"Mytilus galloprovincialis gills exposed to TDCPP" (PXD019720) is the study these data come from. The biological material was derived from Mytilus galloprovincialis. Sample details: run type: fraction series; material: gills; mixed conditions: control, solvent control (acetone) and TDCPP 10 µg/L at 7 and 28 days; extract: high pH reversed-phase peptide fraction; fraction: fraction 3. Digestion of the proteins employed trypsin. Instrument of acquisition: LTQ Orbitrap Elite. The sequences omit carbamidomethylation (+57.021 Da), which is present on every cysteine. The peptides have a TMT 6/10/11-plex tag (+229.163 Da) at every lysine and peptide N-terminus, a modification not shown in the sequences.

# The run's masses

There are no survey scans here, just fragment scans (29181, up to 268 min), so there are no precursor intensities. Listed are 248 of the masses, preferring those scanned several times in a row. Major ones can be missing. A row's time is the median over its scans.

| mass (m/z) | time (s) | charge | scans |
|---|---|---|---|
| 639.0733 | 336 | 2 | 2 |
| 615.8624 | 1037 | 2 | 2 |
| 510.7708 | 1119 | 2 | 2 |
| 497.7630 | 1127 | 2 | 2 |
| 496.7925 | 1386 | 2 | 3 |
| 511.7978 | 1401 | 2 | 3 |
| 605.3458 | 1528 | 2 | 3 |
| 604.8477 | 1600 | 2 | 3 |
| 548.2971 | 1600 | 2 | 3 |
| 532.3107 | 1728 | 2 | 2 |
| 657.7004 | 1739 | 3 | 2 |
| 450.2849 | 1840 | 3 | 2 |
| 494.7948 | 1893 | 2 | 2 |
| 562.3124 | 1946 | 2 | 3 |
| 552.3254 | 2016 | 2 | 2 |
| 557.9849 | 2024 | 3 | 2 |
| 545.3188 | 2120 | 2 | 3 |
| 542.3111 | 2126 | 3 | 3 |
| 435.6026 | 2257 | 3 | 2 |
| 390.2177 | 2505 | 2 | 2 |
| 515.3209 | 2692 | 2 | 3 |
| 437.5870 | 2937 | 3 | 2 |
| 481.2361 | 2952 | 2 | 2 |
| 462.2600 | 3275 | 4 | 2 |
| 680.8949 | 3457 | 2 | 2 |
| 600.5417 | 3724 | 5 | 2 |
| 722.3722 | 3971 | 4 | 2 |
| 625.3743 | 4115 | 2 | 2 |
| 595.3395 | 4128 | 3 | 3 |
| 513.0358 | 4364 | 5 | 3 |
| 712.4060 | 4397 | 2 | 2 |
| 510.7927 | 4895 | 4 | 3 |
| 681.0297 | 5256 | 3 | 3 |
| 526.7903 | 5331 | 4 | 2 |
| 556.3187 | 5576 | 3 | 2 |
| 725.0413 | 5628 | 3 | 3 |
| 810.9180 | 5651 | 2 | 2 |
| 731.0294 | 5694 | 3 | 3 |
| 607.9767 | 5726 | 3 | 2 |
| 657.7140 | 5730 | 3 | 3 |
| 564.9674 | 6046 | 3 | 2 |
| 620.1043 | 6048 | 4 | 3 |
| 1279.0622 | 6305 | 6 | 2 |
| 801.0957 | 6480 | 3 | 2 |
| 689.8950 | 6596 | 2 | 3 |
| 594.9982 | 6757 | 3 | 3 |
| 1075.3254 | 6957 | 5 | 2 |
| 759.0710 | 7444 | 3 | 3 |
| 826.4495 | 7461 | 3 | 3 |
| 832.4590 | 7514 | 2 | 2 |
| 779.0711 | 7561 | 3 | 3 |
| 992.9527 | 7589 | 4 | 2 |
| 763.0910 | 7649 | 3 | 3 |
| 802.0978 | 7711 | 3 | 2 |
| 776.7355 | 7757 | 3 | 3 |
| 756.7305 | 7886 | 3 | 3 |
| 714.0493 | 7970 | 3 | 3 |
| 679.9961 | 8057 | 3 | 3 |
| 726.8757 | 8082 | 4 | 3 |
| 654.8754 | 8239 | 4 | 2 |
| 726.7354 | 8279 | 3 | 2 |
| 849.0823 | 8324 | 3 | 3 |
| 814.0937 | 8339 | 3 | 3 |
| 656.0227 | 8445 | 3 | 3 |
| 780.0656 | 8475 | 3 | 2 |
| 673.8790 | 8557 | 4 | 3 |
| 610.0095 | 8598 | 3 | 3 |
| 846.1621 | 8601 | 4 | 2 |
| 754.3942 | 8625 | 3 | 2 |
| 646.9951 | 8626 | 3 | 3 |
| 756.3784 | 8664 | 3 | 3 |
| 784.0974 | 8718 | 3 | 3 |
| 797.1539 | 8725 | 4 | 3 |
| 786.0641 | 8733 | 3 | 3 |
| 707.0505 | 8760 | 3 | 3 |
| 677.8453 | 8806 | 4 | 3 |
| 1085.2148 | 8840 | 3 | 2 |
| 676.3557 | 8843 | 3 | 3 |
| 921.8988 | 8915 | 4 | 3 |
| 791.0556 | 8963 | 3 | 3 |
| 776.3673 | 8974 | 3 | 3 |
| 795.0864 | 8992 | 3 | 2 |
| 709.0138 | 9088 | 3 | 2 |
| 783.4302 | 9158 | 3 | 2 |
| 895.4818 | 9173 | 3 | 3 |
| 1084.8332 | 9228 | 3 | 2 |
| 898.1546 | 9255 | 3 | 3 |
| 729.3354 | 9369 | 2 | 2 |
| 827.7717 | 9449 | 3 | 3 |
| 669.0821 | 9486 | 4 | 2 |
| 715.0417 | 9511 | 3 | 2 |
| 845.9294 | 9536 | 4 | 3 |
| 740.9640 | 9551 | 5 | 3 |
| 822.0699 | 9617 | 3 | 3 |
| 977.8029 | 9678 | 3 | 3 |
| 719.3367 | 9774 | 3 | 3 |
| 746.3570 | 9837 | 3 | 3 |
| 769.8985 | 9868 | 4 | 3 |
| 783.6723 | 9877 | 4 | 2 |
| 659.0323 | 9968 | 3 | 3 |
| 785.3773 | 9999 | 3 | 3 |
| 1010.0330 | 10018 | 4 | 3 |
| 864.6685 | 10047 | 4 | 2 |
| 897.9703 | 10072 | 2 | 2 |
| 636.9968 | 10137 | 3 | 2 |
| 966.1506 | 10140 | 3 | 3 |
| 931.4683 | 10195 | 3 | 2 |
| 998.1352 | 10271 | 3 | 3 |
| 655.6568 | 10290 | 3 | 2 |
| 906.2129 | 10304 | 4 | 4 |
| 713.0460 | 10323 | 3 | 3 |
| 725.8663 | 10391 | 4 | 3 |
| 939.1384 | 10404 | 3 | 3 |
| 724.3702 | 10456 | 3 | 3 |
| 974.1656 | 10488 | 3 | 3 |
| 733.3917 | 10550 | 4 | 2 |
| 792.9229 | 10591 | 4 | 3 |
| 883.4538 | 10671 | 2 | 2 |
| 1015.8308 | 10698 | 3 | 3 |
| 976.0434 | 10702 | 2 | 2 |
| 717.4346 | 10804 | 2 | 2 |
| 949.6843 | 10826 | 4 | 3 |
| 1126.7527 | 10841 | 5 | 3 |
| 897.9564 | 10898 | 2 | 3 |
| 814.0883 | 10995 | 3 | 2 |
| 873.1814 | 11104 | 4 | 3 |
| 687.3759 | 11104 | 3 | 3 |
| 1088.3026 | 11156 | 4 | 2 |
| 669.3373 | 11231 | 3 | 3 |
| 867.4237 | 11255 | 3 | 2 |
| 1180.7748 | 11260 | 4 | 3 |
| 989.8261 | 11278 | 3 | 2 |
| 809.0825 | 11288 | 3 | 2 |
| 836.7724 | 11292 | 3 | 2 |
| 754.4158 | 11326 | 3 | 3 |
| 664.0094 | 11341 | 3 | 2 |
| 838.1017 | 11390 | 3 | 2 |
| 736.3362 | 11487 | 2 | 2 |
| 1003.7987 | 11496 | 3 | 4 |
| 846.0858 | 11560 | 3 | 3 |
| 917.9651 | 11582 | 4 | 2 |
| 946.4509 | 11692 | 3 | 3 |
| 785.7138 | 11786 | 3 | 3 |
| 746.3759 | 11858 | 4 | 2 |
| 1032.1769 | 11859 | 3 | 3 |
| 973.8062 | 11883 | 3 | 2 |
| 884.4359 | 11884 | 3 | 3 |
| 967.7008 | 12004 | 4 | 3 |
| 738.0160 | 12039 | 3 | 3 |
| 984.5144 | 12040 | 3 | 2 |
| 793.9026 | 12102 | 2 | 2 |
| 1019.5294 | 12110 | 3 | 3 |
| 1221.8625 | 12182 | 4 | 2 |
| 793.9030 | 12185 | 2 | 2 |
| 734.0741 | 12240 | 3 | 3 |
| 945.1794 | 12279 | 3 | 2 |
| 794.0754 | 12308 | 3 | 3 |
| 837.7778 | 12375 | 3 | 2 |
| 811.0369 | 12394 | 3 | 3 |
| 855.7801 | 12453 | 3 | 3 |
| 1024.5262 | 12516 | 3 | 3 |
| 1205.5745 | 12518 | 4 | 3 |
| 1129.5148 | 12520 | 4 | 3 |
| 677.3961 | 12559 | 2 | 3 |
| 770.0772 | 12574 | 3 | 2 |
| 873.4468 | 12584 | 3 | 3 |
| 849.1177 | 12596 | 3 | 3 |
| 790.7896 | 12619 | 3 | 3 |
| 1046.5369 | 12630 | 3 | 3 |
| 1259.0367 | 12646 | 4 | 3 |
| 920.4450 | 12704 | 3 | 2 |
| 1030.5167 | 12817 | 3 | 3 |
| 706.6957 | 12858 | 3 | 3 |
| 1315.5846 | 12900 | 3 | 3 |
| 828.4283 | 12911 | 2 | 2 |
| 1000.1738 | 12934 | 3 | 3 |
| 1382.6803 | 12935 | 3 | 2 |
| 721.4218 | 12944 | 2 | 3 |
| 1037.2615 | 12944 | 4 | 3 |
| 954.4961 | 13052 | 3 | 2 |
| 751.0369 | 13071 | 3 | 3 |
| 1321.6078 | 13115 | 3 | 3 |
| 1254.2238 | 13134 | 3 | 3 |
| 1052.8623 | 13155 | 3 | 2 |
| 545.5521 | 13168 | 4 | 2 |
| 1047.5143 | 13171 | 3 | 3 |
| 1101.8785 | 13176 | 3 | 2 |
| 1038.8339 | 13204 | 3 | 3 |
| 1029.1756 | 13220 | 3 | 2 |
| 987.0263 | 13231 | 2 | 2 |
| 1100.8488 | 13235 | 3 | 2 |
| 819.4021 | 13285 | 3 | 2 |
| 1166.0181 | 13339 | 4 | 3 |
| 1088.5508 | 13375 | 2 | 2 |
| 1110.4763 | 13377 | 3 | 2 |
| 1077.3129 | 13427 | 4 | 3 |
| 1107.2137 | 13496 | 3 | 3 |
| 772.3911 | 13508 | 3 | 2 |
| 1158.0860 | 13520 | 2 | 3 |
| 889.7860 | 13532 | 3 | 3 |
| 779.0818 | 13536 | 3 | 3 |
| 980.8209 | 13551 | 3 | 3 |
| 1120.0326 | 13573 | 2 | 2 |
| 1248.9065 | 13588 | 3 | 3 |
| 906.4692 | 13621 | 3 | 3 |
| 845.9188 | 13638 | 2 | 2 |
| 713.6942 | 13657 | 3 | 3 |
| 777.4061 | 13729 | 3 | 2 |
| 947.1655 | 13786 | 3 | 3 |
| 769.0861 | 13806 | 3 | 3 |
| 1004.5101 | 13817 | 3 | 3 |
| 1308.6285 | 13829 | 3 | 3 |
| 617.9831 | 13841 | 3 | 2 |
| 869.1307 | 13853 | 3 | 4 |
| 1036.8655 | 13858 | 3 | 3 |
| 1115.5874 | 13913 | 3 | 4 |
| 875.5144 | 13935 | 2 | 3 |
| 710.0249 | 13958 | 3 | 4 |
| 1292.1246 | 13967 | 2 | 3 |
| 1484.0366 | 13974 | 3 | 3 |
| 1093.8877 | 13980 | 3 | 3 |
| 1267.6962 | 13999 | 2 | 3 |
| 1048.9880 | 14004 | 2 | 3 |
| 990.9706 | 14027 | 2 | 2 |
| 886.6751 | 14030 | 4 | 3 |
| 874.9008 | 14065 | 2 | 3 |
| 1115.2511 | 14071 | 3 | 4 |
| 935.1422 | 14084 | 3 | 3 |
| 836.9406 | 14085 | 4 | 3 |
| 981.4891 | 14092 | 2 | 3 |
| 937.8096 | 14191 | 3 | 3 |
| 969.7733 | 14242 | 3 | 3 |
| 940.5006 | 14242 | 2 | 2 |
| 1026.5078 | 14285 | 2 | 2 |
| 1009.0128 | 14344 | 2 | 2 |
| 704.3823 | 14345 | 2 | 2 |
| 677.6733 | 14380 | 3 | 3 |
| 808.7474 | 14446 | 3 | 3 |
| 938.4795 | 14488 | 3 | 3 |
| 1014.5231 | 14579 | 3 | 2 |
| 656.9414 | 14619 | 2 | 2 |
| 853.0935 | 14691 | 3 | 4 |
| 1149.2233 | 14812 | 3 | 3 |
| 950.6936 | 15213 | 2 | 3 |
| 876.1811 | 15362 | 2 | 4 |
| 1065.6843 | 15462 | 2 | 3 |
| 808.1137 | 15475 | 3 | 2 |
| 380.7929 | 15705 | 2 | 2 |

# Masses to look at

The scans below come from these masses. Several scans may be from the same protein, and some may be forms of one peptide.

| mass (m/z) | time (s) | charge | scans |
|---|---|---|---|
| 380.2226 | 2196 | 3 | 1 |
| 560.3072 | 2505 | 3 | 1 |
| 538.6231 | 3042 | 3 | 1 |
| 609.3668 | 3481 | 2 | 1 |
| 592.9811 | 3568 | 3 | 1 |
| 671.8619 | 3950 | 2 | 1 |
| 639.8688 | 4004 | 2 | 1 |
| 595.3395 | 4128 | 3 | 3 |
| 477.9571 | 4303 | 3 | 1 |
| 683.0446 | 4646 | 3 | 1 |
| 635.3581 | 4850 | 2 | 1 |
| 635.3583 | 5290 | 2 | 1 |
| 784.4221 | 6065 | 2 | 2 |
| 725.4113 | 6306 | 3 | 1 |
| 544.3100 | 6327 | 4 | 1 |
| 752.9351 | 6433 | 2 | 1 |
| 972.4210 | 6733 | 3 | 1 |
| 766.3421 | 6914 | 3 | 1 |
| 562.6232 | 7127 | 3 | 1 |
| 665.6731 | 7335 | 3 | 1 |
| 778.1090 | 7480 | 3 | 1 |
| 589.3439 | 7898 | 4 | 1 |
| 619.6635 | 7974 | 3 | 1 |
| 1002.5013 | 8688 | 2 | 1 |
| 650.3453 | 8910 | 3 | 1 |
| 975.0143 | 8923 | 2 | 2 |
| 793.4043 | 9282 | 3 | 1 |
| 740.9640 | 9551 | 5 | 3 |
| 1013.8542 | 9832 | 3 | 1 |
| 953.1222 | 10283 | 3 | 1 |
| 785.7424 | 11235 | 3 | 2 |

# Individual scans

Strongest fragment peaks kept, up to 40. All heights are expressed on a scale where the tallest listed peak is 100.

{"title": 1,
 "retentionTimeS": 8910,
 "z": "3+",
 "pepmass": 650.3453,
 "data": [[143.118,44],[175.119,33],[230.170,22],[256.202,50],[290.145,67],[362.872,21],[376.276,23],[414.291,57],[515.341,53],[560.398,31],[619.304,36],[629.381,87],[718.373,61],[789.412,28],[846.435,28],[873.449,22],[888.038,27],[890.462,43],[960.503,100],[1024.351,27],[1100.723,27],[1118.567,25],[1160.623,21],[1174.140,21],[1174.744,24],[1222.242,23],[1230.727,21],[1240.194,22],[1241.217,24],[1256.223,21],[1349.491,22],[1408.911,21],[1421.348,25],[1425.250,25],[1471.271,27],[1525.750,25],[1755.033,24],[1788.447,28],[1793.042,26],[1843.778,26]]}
Peptide call: ALTNCTVEIVTLDDR 99%
From: DnaJ homolog subfamily B member 13 (MGAL_10B056970, A0A8B6DBX9)
Fragment matches: {"y8": 960.503, "b4": 629.381, "y2": 290.145, "y6": 718.373, "b2": 414.291, "b3": 515.341, "b6": 890.462, "y5": 619.304, "y1": 175.119, "b5": 789.412, "b8": 1118.567, "cleaved tag": 230.170, "y10": 1160.623}

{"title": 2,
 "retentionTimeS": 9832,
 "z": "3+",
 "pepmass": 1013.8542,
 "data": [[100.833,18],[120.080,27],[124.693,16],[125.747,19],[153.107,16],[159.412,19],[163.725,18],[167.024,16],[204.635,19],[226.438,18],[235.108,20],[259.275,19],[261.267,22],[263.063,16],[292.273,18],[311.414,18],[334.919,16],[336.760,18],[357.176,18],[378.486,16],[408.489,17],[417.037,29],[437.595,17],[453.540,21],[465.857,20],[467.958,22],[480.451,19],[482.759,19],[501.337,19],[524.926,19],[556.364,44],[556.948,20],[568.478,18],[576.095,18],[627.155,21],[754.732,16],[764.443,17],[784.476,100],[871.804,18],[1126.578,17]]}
Peptide call: GVVAIDIAGDDFEPGVEPNECLHK 60%
From: Adenosine deaminase (MGAL_10B079906, A0A8B6FHJ8), if the peptide is right
Fragment matches: {"b6": 784.476, "b4": 556.364, "immonium F": 120.080, "int DIAG": 357.176, "y7": 1126.578}

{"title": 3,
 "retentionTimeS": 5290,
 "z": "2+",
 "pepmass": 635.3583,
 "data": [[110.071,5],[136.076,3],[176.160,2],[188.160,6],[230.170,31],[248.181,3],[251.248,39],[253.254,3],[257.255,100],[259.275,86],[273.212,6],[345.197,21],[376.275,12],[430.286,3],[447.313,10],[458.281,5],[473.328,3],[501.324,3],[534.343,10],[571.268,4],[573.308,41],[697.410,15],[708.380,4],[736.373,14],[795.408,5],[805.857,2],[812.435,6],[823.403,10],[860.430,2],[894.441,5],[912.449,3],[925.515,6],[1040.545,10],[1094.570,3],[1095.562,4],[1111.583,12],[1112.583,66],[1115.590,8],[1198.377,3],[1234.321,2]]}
Peptide call: DLDYSAK 99%
From: SCP domain-containing protein (MGAL_10B029064, A0A8B6EJQ6)
Fragment matches: {"b3": 573.308, "cleaved tag": 230.170, "b1": 345.197, "y4": 697.410, "b4": 736.373, "y1": 376.275, "b5": 823.403, "y3": 534.343, "y2": 447.313, "y6": 925.515, "y5": 812.435, "y5-NH3": 795.408, "b2": 458.281, "b6": 894.441, "a4": 708.380, "a2": 430.286, "immonium Y": 136.076}

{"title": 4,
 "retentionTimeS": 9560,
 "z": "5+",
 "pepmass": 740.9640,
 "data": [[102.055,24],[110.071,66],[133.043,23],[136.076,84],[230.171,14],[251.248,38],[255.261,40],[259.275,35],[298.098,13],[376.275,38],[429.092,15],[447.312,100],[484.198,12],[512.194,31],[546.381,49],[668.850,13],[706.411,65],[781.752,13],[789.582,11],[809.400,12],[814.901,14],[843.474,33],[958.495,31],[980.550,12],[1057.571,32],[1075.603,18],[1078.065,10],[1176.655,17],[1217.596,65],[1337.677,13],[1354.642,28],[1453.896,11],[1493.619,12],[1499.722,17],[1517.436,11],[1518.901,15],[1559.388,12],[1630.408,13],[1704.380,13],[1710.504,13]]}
Peptide call: KETEETCYEEVLDYVHCVDHCVAK 99%
From: Cytochrome b-c1 complex subunit 6 (MGAL_10B044473, A0A8B6F2U6)
Fragment matches: {"y2": 447.312, "immonium Y": 136.076, "immonium H": 110.071, "y8": 1217.596, "y4": 706.411, "y3": 546.381, "y1": 376.275, "y5": 843.474, "y7": 1057.571, "y6": 958.495, "int HCVD": 512.194, "y9": 1354.642, "immonium E": 102.055, "immonium C(cam)": 133.043, "b5": 1075.603, "b8": 1499.722, "b6": 1176.655, "cleaved tag": 230.171, "b9++": 814.901, "int HC": 298.098, "b7++": 668.850}

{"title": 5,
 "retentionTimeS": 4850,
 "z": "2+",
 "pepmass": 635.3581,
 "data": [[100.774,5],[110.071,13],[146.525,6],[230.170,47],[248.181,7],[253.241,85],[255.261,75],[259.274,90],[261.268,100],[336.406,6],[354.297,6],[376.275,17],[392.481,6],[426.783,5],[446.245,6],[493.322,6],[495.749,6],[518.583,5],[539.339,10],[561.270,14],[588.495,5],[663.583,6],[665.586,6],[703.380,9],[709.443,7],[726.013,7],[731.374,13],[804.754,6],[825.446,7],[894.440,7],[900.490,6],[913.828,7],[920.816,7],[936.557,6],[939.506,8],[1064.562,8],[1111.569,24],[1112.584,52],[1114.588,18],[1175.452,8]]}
Peptide call: TDDGIYK 90%
From: Neural cell adhesion molecule (MGAL_10B029499, A0A8B6EEA4)
Fragment matches: {"cleaved tag": 230.170, "y1": 376.275, "b3": 561.270, "b5": 731.374, "y2": 539.339, "a5": 703.380, "y6": 939.506, "b6": 894.440, "y4": 709.443, "b2": 446.245}

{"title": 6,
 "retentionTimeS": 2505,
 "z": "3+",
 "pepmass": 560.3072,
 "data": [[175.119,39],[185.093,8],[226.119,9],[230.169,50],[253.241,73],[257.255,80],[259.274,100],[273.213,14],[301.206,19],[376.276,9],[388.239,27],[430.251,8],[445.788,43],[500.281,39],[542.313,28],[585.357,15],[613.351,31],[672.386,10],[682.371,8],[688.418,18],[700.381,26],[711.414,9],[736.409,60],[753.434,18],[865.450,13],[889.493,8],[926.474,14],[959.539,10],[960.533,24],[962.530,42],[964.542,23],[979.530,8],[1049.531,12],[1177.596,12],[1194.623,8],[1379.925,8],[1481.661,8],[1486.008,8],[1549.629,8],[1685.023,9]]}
Peptide call: ASPGASPEPRPVER 99%
From: Lethal(2) giant larvae protein (MGAL_10B072131, A0A8B6C4P6)
Fragment matches: {"y6-NH3": 736.409, "cleaved tag": 230.169, "y1": 175.119, "y4": 500.281, "b5": 613.351, "b4": 542.313, "b2": 388.239, "b6": 700.381, "b1": 301.206, "y6": 753.434, "a5": 585.357, "b8": 926.474, "a1": 273.213, "y7-NH3": 865.450, "y11-NH3": 1177.596, "y9-NH3": 1049.531, "a6": 672.386, "int PGA": 226.119, "y11": 1194.623, "b6-H2O": 682.371, "y8": 979.530}

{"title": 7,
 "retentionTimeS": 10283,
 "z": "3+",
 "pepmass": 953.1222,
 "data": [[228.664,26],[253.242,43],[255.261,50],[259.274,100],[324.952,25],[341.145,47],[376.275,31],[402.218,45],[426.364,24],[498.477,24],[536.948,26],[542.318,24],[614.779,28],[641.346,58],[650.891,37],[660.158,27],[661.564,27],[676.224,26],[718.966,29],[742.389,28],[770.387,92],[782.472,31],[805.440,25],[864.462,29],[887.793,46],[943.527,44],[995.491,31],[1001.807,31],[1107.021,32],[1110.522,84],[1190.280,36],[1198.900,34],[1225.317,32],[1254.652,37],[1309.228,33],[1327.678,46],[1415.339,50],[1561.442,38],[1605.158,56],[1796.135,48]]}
Peptide call: GDPAAEPGADPYCFVEFYEHK 90%
From: Nucleolysin TIA-1/TIAR (MGAL_10B070940, A0A8B6E3L4)
Fragment matches: {"b6": 770.387, "b10": 1110.522, "b5": 641.346, "int PGAD": 341.145, "y8": 1327.678, "b2": 402.218, "b9": 995.491, "y1": 376.275, "a6": 742.389, "y4": 805.440}

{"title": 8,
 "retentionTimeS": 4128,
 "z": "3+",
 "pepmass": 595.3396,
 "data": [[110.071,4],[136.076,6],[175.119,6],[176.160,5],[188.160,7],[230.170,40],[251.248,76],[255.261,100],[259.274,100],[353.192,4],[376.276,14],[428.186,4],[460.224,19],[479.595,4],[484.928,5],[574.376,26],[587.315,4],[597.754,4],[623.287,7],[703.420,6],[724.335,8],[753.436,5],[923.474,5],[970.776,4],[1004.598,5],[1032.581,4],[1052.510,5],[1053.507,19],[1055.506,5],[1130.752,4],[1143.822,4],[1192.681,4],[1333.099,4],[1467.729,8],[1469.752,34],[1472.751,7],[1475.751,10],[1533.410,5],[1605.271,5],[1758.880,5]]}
Peptide call: DDYTKEPTK 90%
From: Heat shock 70 kDa protein (MGAL_10B050492, A0A8B6ET28)
Fragment matches: {"cleaved tag": 230.170, "y3": 574.376, "b2": 460.224, "y1": 376.276, "b4": 724.335, "b3": 623.287, "immonium Y": 136.076, "y4": 703.420}

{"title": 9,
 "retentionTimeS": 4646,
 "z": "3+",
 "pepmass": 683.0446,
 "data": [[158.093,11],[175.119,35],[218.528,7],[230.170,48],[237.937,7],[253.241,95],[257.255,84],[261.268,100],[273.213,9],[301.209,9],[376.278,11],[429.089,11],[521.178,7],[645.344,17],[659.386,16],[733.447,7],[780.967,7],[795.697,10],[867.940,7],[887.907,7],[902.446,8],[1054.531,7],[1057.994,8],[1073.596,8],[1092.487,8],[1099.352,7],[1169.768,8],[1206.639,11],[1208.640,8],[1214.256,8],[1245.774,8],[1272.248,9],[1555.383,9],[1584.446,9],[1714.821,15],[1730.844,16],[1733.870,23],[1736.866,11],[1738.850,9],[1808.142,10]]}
Peptide call: ASQEQEKESALAAAR 90%
From: eIF4G (A0A140D2S1)
Fragment matches: {"cleaved tag": 230.170, "y1": 175.119, "b4": 645.344, "y7": 659.386, "y1-NH3": 158.093, "b1": 301.209, "a1": 273.213, "b6": 902.446}

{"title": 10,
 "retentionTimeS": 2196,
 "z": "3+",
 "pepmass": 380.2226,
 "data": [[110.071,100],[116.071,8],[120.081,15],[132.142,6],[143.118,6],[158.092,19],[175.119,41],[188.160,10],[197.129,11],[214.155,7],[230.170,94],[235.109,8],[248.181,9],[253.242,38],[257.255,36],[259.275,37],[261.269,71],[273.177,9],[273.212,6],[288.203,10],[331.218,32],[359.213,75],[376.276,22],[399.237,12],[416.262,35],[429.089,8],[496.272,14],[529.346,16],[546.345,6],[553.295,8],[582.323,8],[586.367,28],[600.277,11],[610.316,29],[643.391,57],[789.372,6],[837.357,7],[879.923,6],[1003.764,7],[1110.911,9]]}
Peptide call: EHGGIQIR 99%
From: HSac2 domain-containing protein (MGAL_10B085718, A0A8B6HL43)
Fragment matches: {"immonium H": 110.071, "cleaved tag": 230.170, "b1": 359.213, "y6": 643.391, "y1": 175.119, "y3": 416.262, "a1": 331.218, "b4": 610.316, "y5": 586.367, "y1-NH3": 158.092, "y4": 529.346, "b2": 496.272, "y3-NH3": 399.237, "y2": 288.203, "b3": 553.295, "a4": 582.323}

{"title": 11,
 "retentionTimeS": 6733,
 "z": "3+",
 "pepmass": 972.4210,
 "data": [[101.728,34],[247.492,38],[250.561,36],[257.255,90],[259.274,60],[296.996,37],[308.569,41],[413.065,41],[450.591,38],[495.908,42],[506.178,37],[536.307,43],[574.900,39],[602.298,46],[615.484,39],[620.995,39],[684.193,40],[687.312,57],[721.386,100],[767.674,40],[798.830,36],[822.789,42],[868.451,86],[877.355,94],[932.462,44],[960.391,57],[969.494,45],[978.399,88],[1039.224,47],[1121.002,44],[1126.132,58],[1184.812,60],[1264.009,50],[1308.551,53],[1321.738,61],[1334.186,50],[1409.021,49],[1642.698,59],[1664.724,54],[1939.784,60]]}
Peptide call: DQECDTFNQCGTCTTFGQCK 90%
From: cathepsin X (MGAL_10B003539, A0A8B6BG46)
Fragment matches: {"y4": 721.386, "b5": 877.355, "b6": 978.399, "y5": 868.451, "b6-H2O": 960.391, "b3": 602.298, "y6": 969.494, "y2": 536.307}

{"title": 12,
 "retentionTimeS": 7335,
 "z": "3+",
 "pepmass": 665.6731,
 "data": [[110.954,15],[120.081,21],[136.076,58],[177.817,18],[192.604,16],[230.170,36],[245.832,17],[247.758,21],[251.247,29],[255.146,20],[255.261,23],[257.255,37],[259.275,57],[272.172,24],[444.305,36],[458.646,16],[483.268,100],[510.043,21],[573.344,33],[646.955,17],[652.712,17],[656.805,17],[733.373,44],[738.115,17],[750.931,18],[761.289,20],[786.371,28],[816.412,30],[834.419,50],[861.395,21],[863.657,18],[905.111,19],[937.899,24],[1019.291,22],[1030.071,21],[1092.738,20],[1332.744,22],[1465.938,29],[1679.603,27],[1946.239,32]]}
Peptide call: TLECTIYVSTDPNPR 99%
From: Heat shock 70 kDa protein (MGAL_10B050492, A0A8B6ET28)
Fragment matches: {"y4": 483.268, "immonium Y": 136.076, "b5": 834.419, "b4": 733.373, "b2": 444.305, "cleaved tag": 230.170, "b3": 573.344, "b5-H2O": 816.412, "y7": 786.371, "y2": 272.172, "y2-NH3": 255.146}

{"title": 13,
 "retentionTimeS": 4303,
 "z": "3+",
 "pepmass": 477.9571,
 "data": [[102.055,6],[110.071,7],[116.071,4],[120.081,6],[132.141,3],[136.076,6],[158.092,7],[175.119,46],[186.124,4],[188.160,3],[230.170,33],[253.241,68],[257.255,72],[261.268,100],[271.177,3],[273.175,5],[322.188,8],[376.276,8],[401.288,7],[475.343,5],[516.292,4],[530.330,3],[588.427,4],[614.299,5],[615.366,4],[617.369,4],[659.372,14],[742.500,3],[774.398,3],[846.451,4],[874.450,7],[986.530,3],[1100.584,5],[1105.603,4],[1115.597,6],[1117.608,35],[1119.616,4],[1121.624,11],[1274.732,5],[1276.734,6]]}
Peptide call: AKDEELLR 99%
From: Eukaryotic translation initiation factor 3 subunit A (MGAL_10B047468, A0A8B6EYI6)
Fragment matches: {"y1": 175.119, "cleaved tag": 230.170, "y5": 659.372, "y1-NH3": 158.092, "y3": 401.288, "immonium E": 102.055, "b5++": 516.292, "y6": 774.398, "y2-NH3": 271.177, "y4": 530.330}

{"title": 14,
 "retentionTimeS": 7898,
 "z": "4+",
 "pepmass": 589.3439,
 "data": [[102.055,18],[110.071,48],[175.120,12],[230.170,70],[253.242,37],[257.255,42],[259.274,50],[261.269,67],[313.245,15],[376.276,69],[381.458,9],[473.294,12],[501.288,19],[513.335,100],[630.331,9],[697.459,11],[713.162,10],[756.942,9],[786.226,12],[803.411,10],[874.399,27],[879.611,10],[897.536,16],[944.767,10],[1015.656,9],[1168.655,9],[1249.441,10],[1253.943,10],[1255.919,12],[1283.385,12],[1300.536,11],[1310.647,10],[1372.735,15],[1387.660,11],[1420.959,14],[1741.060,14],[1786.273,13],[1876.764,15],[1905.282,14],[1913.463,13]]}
Peptide call: AAEEEDKLLAEAIHK 99%
From: DNA damage-inducible protein 1 (MGAL_10B029924, A0A8B6DRG1)
Fragment matches: {"y2": 513.335, "cleaved tag": 230.170, "y1": 376.276, "immonium H": 110.071, "b6": 874.399, "b3": 501.288, "immonium E": 102.055, "y6": 897.536, "a3": 473.294, "y4": 697.459, "b4": 630.331}

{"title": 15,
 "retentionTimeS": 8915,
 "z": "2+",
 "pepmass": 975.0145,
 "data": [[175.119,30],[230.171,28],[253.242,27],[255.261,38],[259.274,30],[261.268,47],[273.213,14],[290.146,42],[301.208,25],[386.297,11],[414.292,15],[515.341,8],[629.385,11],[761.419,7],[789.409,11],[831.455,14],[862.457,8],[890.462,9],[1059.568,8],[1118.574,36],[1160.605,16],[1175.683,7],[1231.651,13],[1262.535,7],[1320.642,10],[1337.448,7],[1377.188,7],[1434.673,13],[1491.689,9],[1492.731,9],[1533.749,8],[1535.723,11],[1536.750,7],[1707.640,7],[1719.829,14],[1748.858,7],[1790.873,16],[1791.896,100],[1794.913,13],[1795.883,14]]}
Same neutral mass as scan 1, in a different charge state and at about the same time. Recurring here: that scan's b3, b4, b5, b6, b8, y1, y2 and y10.
Peptide call: ALTNCTVEIVTLDDR 99%
From: DnaJ homolog subfamily B member 13 (MGAL_10B056970, A0A8B6DBX9)
Fragment matches: {"y2": 290.146, "b8": 1118.574, "y1": 175.119, "cleaved tag": 230.171, "b1": 301.208, "y10": 1160.605, "b2": 414.292, "y7": 831.455, "a1": 273.213, "y12": 1434.673, "b9": 1231.651, "b5": 789.409, "y13": 1535.723, "a2": 386.297, "b4": 629.385, "y11": 1320.642, "b6": 890.462, "y9": 1059.568, "b3": 515.341, "a5": 761.419}

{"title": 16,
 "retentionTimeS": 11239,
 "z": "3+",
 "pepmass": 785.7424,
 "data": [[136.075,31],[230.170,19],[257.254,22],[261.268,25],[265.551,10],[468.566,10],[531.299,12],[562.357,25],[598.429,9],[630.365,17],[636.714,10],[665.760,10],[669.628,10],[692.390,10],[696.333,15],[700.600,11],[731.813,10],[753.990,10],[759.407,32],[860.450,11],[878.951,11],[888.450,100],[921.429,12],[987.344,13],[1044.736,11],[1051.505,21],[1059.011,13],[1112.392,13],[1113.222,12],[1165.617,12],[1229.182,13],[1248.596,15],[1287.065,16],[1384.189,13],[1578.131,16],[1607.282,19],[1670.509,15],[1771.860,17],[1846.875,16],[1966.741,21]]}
Peptide call: VDSVEEYQSIVDAEWK 90%
From: T-complex protein 1 subunit eta (MGAL_10B032682, A0A8B6BDM5)
Fragment matches: {"b6": 888.450, "b5": 759.407, "immonium Y": 136.075, "y2": 562.357, "b7": 1051.505, "cleaved tag": 230.170, "b4": 630.365, "b9-H2O": 1248.596, "b3": 531.299, "a6": 860.450}

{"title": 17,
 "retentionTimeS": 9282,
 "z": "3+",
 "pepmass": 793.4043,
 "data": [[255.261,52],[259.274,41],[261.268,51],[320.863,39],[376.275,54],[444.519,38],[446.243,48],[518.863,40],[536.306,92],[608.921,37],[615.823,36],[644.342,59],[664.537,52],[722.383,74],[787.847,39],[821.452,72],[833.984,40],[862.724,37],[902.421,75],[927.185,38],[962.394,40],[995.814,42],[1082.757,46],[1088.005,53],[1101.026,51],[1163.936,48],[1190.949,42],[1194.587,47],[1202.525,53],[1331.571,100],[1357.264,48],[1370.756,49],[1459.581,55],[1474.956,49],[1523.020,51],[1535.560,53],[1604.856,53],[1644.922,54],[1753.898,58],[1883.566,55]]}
Peptide call: SEPTEEANDELIVWCK 99%
From: Mitochondrial carrier (MGAL_10B090747, A0A8B6CZS1)
Fragment matches: {"b10": 1331.571, "y2": 536.306, "b6": 902.421, "y3": 722.383, "y4": 821.452, "b4": 644.342, "y1": 376.275, "b9": 1202.525, "b2": 446.243}

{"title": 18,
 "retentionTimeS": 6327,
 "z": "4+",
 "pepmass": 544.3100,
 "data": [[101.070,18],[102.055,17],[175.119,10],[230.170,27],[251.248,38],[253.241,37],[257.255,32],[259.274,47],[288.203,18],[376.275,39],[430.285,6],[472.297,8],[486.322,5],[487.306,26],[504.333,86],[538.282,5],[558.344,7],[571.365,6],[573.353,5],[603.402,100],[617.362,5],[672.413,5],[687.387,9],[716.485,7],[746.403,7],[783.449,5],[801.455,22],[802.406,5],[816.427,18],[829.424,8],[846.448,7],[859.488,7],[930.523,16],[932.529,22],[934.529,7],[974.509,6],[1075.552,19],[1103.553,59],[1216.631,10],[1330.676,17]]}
Peptide call: RTETEQELNQIVQK 99%
From: Rootletin (MGAL_10B000947, A0A8B6DRF6)
Fragment matches: {"y3": 603.402, "y2": 504.333, "b7": 1103.553, "y1": 376.275, "cleaved tag": 230.170, "y2-NH3": 487.306, "a7": 1075.552, "immonium Q": 101.070, "immonium E": 102.055, "b9": 1330.676, "b8": 1216.631, "b5-NH3": 829.424, "b5": 846.448, "y4": 716.485, "b6": 974.509, "y2-H2O": 486.322}

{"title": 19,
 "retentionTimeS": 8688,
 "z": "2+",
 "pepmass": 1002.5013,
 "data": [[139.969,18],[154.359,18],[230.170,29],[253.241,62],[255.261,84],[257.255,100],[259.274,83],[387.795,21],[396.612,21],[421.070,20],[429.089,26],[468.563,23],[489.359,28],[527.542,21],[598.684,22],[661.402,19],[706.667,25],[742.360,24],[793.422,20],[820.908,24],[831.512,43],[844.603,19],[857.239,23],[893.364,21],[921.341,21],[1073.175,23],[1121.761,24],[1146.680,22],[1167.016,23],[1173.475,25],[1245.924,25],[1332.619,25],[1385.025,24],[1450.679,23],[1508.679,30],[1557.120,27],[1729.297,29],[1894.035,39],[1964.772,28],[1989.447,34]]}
Peptide call: SFYDSNDDGIGDLK 90%
From: Solute carrier family 3 (Neutral and basic amino acid transporter), member 1 (MGAL_10B058189, A0A8B6GU17)
Fragment matches: {"y6": 831.512, "cleaved tag": 230.170, "y2": 489.359, "b4": 742.360, "y4": 661.402}

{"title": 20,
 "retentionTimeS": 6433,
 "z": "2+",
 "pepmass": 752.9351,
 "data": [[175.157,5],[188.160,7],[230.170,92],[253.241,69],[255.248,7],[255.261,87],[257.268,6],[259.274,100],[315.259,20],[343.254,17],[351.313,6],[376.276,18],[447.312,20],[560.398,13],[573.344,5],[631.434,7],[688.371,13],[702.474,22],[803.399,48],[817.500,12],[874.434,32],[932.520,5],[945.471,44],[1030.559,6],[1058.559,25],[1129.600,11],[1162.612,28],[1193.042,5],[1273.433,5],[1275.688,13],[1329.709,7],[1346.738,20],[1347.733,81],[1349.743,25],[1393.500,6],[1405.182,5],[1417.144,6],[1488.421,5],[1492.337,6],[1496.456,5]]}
Peptide call: ITEDDAALAK 99%
From: Lethal(2) giant larvae protein (MGAL_10B072131, A0A8B6C4P6)
Fragment matches: {"cleaved tag": 230.170, "b5": 803.399, "b7": 945.471, "b6": 874.434, "y9": 1162.612, "b8": 1058.559, "y5": 702.474, "a1": 315.259, "y2": 447.312, "y1": 376.276, "b1": 343.254, "b4": 688.371, "y3": 560.398, "y6": 817.500, "b9": 1129.600, "y4": 631.434, "a8": 1030.559, "b3": 573.344, "y7": 932.520}

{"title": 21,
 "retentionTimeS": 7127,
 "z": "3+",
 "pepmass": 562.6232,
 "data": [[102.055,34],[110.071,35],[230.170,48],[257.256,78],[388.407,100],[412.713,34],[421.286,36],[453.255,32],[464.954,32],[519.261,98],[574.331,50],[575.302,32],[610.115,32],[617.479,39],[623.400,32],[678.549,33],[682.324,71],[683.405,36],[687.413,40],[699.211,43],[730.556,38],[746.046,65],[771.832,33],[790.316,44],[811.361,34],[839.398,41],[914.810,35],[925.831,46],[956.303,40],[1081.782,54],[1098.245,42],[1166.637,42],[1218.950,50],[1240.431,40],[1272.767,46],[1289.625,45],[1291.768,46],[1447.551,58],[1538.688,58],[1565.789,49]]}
Peptide call: SSDYESTIGQLTR 90%
From: Paramyosin (catchin, Q9U0S5)
Fragment matches: {"b3": 519.261, "b4": 682.324, "y5": 574.331, "cleaved tag": 230.170, "y6": 687.413, "immonium E": 102.055, "b5": 811.361, "y10-H2O++": 575.302}

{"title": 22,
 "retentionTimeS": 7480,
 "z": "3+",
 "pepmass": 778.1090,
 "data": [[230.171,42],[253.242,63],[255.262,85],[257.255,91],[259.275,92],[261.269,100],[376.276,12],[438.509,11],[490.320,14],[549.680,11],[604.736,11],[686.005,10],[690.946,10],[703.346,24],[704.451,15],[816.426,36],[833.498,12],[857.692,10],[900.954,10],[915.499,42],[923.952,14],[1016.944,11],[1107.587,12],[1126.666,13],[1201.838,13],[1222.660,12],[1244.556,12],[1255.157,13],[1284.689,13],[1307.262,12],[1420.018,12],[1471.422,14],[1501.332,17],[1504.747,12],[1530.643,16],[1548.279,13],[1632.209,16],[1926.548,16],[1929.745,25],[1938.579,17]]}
Peptide call: ETENLVLTDRVETLNK 90%
From: Rootletin (MGAL_10B000947, A0A8B6DRF6)
Fragment matches: {"b6": 915.499, "cleaved tag": 230.171, "b5": 816.426, "b4": 703.346, "y4": 704.451, "y2": 490.320, "y5": 833.498, "y1": 376.276}

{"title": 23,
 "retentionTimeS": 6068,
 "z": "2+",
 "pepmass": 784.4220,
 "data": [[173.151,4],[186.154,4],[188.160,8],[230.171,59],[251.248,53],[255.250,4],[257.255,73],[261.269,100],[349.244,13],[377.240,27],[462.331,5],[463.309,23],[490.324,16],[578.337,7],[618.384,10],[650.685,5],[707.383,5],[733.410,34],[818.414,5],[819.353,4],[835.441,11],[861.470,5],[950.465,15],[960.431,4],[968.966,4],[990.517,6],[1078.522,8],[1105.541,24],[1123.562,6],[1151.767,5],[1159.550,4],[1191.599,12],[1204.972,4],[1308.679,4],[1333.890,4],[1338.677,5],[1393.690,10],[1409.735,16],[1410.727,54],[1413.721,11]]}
Peptide call: FLQDQEDKS 99%
From: 3-hydroxyisobutyrate dehydrogenase (MGAL_10B085375, A0A8B6EHW7)
Fragment matches: {"cleaved tag": 230.171, "b4": 733.410, "b1": 377.240, "b7": 1105.541, "y2": 463.309, "b2": 490.324, "y6": 950.465, "a1": 349.244, "y8": 1191.599, "y5": 835.441, "b3": 618.384, "y7": 1078.522, "y3": 578.337, "b6": 990.517, "b5": 861.470, "y5-NH3": 818.414, "a2": 462.331, "y4": 707.383}

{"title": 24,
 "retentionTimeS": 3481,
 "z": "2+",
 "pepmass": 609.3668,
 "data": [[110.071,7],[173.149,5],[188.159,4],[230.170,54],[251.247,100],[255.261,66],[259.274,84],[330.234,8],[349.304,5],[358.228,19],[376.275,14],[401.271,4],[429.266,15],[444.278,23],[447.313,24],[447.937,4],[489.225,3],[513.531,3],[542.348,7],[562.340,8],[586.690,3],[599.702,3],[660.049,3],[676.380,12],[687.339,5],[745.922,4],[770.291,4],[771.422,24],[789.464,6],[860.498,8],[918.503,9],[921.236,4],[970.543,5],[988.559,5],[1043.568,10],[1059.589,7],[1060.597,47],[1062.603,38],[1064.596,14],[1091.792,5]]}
Peptide call: QALNDAK 99%
From: Rootletin (MGAL_10B000947, A0A8B6DRF6)
Fragment matches: {"cleaved tag": 230.170, "b5": 771.422, "y2": 447.313, "b1": 358.228, "b2": 429.266, "y1": 376.275, "y4": 676.380, "y3": 562.340, "a1": 330.234, "y6": 860.498, "b3": 542.348, "y5": 789.464, "a2": 401.271}

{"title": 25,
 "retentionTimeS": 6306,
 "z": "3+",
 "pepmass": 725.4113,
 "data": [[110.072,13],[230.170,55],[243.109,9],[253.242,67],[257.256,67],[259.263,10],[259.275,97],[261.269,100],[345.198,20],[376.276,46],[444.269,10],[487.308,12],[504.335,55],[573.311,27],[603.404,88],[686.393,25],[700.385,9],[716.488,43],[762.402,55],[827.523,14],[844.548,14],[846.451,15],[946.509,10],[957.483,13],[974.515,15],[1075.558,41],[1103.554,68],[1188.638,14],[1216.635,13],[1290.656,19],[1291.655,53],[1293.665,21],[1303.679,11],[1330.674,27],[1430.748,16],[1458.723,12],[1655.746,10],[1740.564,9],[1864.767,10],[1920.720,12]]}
The same neutral mass as scan 18, in a different charge state and at about the same time. Recurring here: that scan's b6, b7, b8, b9, y1, y2, y3 and y4.
Peptide call: RTETEQELNQIVQK 99%
From: Rootletin (MGAL_10B000947, A0A8B6DRF6)
Fragment matches: {"y3": 603.404, "b7": 1103.554, "cleaved tag": 230.170, "y2": 504.335, "y1": 376.276, "y4": 716.488, "a7": 1075.558, "b9": 1330.674, "b6": 974.515, "b5": 846.451, "a8": 1188.638, "y5-NH3": 827.523, "y5": 844.548, "b6-NH3": 957.483, "b8": 1216.635, "y2-NH3": 487.308, "b4-NH3": 700.385}

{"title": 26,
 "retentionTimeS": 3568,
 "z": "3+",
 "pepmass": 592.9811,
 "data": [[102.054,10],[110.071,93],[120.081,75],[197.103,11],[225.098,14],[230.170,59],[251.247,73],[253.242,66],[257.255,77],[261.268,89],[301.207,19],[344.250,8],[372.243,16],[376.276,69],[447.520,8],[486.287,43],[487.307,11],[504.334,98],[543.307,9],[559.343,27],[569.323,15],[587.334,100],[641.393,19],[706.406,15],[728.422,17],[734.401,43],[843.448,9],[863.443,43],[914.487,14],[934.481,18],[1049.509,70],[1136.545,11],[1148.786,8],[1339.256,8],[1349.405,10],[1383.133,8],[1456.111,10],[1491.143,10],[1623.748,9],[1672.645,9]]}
Peptide call: AANTFEADSHQK 99%
From: Dolichyl-diphosphooligosaccharide--protein glycosyltransferase subunit 2 (MGAL_10B046486, A0A8B6DX16)
Fragment matches: {"b4": 587.334, "y2": 504.334, "immonium H": 110.071, "immonium F": 120.081, "b8": 1049.509, "y1": 376.276, "cleaved tag": 230.170, "b5": 734.401, "b6": 863.443, "b3": 486.287, "a4": 559.343, "b1": 301.207, "y3": 641.393, "b7": 934.481, "y4": 728.422, "b2": 372.243, "a5": 706.406, "b4-H2O": 569.323, "int SH": 225.098, "y6": 914.487, "b9": 1136.545, "int SH-CO": 197.103, "y2-NH3": 487.307, "immonium E": 102.054, "y5": 843.448, "a2": 344.250}

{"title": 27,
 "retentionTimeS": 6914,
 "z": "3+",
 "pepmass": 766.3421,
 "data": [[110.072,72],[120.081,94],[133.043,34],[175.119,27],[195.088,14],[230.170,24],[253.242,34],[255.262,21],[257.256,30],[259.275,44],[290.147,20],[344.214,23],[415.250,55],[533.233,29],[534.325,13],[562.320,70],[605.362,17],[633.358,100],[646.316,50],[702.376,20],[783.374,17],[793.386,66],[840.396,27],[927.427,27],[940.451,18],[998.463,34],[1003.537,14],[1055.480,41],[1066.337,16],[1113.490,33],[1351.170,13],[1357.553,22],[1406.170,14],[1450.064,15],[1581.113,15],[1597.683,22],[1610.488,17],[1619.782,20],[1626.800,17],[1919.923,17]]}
Peptide call: NAFACFDEDASGHINEDR 99%
From: Myosin regulatory light chain 12 (MGAL_10B075508, A0A8B6H870)
Fragment matches: {"b4": 633.358, "immonium F": 120.081, "immonium H": 110.072, "b3": 562.320, "b5": 793.386, "b2": 415.250, "y5": 646.316, "b7": 1055.480, "immonium C(cam)": 133.043, "y9": 998.463, "y10": 1113.490, "y4": 533.233, "y8": 927.427, "y7": 840.396, "y1": 175.119, "cleaved tag": 230.170, "b1": 344.214, "y12": 1357.553, "y2": 290.147, "b6": 940.451, "y6": 783.374, "a4": 605.362, "int GH": 195.088, "a3": 534.325}

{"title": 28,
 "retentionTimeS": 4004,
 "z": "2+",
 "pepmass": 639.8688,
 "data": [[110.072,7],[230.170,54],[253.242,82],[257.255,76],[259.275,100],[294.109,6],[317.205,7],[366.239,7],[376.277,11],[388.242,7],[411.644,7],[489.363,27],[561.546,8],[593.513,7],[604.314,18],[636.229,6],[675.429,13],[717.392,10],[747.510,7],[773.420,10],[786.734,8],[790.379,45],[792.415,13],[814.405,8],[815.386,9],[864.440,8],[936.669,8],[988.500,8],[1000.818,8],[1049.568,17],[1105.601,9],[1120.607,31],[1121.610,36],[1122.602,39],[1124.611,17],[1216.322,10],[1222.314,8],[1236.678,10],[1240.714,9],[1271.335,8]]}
Peptide call: SATDADIK 95%
From: DnaJ homolog subfamily B member 13 (MGAL_10B056970, A0A8B6DBX9)
Fragment matches: {"cleaved tag": 230.170, "b6": 790.379, "y2": 489.363, "b4": 604.314, "y4": 675.429, "y1": 376.277, "y5-NH3": 773.420, "b2": 388.242, "b1": 317.205}

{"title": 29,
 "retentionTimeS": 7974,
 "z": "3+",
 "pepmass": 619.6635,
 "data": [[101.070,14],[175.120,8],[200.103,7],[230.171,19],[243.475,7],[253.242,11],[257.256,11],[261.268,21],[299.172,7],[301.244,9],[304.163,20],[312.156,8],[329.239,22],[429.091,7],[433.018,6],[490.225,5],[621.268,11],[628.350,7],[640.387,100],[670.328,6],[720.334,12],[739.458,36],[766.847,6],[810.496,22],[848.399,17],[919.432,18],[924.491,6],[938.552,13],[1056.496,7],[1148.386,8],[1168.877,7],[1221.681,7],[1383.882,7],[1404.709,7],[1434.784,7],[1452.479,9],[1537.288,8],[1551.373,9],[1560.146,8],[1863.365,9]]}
Peptide call: VPVDVAQAQVMADER 99%
From: Toll interacting protein (W5XU87)
Fragment matches: {"b4": 640.387, "b5": 739.458, "b1": 329.239, "b6": 810.496, "y2": 304.163, "cleaved tag": 230.171, "y8": 919.432, "y7": 848.399, "immonium Q": 101.070, "b7": 938.552, "y6": 720.334, "y5": 621.268, "a1": 301.244, "y1": 175.120, "int PVD": 312.156, "int VAQ": 299.172, "int AQ": 200.103, "y4": 490.225}

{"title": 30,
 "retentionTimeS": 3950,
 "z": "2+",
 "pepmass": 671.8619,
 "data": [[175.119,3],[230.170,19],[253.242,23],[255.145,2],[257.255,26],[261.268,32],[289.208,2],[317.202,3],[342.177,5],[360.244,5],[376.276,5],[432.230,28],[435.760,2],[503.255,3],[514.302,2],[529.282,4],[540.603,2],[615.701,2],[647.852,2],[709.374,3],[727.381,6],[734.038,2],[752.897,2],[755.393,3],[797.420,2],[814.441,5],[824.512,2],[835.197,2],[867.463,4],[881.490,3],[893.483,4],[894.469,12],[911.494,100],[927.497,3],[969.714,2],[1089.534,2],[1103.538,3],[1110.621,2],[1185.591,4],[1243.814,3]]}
Peptide call: SDPPTLSGPSR 99%
From: STE20-like kinase (MGAL_10B065022, A0A8B6CCH4)
Fragment matches: {"y9": 911.494, "b2": 432.230, "cleaved tag": 230.170, "y9-NH3": 894.469, "b5": 727.381, "y8": 814.441, "y3-NH3": 342.177, "y9-H2O": 893.483, "b3": 529.282, "b7": 927.497, "b1": 317.202, "y1": 175.119, "y5": 503.255, "b5-H2O": 709.374, "a1": 289.208, "y8-NH3": 797.420}

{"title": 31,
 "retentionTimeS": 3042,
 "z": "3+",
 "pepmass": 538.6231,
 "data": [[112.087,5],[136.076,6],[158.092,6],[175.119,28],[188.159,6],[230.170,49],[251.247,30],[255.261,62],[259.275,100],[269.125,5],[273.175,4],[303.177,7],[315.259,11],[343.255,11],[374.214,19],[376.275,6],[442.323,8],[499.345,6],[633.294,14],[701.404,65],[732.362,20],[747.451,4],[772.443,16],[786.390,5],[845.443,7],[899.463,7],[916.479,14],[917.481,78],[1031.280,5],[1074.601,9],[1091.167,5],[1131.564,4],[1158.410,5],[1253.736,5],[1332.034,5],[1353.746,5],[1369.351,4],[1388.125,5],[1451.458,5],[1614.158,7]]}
Peptide call: unidentified

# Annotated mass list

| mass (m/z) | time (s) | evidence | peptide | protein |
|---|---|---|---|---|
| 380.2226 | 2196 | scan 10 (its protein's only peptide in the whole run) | EHGGIQIR | HSac2 domain-containing protein (A0A8B6HL43) (rests on one peptide) |
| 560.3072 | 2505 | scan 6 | ASPGASPEPRPVER | Lethal(2) giant larvae protein (A0A8B6C4P6) |
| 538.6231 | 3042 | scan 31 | unlabelled | - |
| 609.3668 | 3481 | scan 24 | QALNDAK | Rootletin (A0A8B6DRF6) |
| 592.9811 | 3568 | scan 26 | AANTFEADSHQK | Dolichyl-diphosphooligosaccharide--protein glycosyltransferase subunit 2 (A0A8B6DX16) |
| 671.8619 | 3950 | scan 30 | SDPPTLSGPSR | STE20-like kinase (A0A8B6CCH4) |
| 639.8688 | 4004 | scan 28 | SATDADIK | DnaJ homolog subfamily B member 13 (A0A8B6DBX9) |
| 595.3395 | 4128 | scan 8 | DDYTKEPTK | Heat shock 70 kDa protein (A0A8B6ET28) |
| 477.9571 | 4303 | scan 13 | AKDEELLR | Eukaryotic translation initiation factor 3 subunit A (A0A8B6EYI6) |
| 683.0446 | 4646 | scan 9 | ASQEQEKESALAAAR | eIF4G (A0A140D2S1) |
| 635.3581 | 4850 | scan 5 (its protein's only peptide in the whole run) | TDDGIYK | Neural cell adhesion molecule (A0A8B6EEA4) (rests on one peptide) |
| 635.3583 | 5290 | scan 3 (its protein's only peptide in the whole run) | DLDYSAK | SCP domain-containing protein (A0A8B6EJQ6) (rests on one peptide) |
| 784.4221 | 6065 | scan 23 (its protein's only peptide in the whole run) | FLQDQEDKS | 3-hydroxyisobutyrate dehydrogenase (A0A8B6EHW7) (rests on one peptide) |
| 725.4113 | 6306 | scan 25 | RTETEQELNQIVQK | Rootletin (A0A8B6DRF6) |
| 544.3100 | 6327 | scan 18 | RTETEQELNQIVQK | Rootletin (A0A8B6DRF6) |
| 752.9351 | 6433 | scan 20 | ITEDDAALAK | Lethal(2) giant larvae protein (A0A8B6C4P6) |
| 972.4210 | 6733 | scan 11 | DQECDTFNQCGTCTTFGQCK | cathepsin X (A0A8B6BG46) |
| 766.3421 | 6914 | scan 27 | NAFACFDEDASGHINEDR | Myosin regulatory light chain 12 (A0A8B6H870) |
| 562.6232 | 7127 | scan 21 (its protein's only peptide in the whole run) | SSDYESTIGQLTR | catchin (rests on one peptide) |
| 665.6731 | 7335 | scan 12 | TLECTIYVSTDPNPR | Heat shock 70 kDa protein (A0A8B6ET28) |
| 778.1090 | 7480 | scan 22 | ETENLVLTDRVETLNK | Rootletin (A0A8B6DRF6) |
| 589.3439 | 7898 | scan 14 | AAEEEDKLLAEAIHK | DNA damage-inducible protein 1 (A0A8B6DRG1) |
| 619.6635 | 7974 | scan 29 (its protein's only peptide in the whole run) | VPVDVAQAQVMADER | Toll interacting protein (W5XU87) (rests on one peptide) |
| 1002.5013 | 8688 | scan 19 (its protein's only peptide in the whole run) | SFYDSNDDGIGDLK | Solute carrier family 3 (Neutral and basic amino acid transporter), member 1 (A0A8B6GU17) (rests on one peptide) |
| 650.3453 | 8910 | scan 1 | ALTNCTVEIVTLDDR | DnaJ homolog subfamily B member 13 (A0A8B6DBX9) |
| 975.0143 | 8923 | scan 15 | ALTNCTVEIVTLDDR | DnaJ homolog subfamily B member 13 (A0A8B6DBX9) |
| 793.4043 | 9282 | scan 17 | SEPTEEANDELIVWCK | Mitochondrial carrier (A0A8B6CZS1) |
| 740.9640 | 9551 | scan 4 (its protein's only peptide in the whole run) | KETEETCYEEVLDYVHCVDHCVAK | Cytochrome b-c1 complex subunit 6 (A0A8B6F2U6) (rests on one peptide) |
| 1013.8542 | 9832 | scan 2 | GVVAIDIAGDDFEPGVEPNECLHK (uncertain) | Adenosine deaminase (A0A8B6FHJ8), if the peptide is right |
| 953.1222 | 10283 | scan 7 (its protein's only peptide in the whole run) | GDPAAEPGADPYCFVEFYEHK | Nucleolysin TIA-1/TIAR (A0A8B6E3L4) (rests on one peptide) |
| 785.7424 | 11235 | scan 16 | VDSVEEYQSIVDAEWK | T-complex protein 1 subunit eta (A0A8B6BDM5) |

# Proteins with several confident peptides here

- Scans 1, 15 and 28: 2 peptides of DnaJ homolog subfamily B member 13 (MGAL_10B056970, A0A8B6DBX9). These scans cover residues 14-21 and 242-256 of its 317 residues.
- Scans 6 and 20: 2 peptides of Lethal(2) giant larvae protein (MGAL_10B072131, A0A8B6C4P6). These scans cover residues 413-426 and 762-771 of its 789 residues.
- Scans 8 and 12: 2 peptides of Heat shock 70 kDa protein (MGAL_10B050492, A0A8B6ET28). These scans cover residues 28-36 and 505-519 of its 578 residues.
- Scans 18, 22, 24 and 25: 3 peptides of Rootletin (MGAL_10B000947, A0A8B6DRF6). These scans cover residues 5-20, 104-110 and 151-164 of its 210 residues.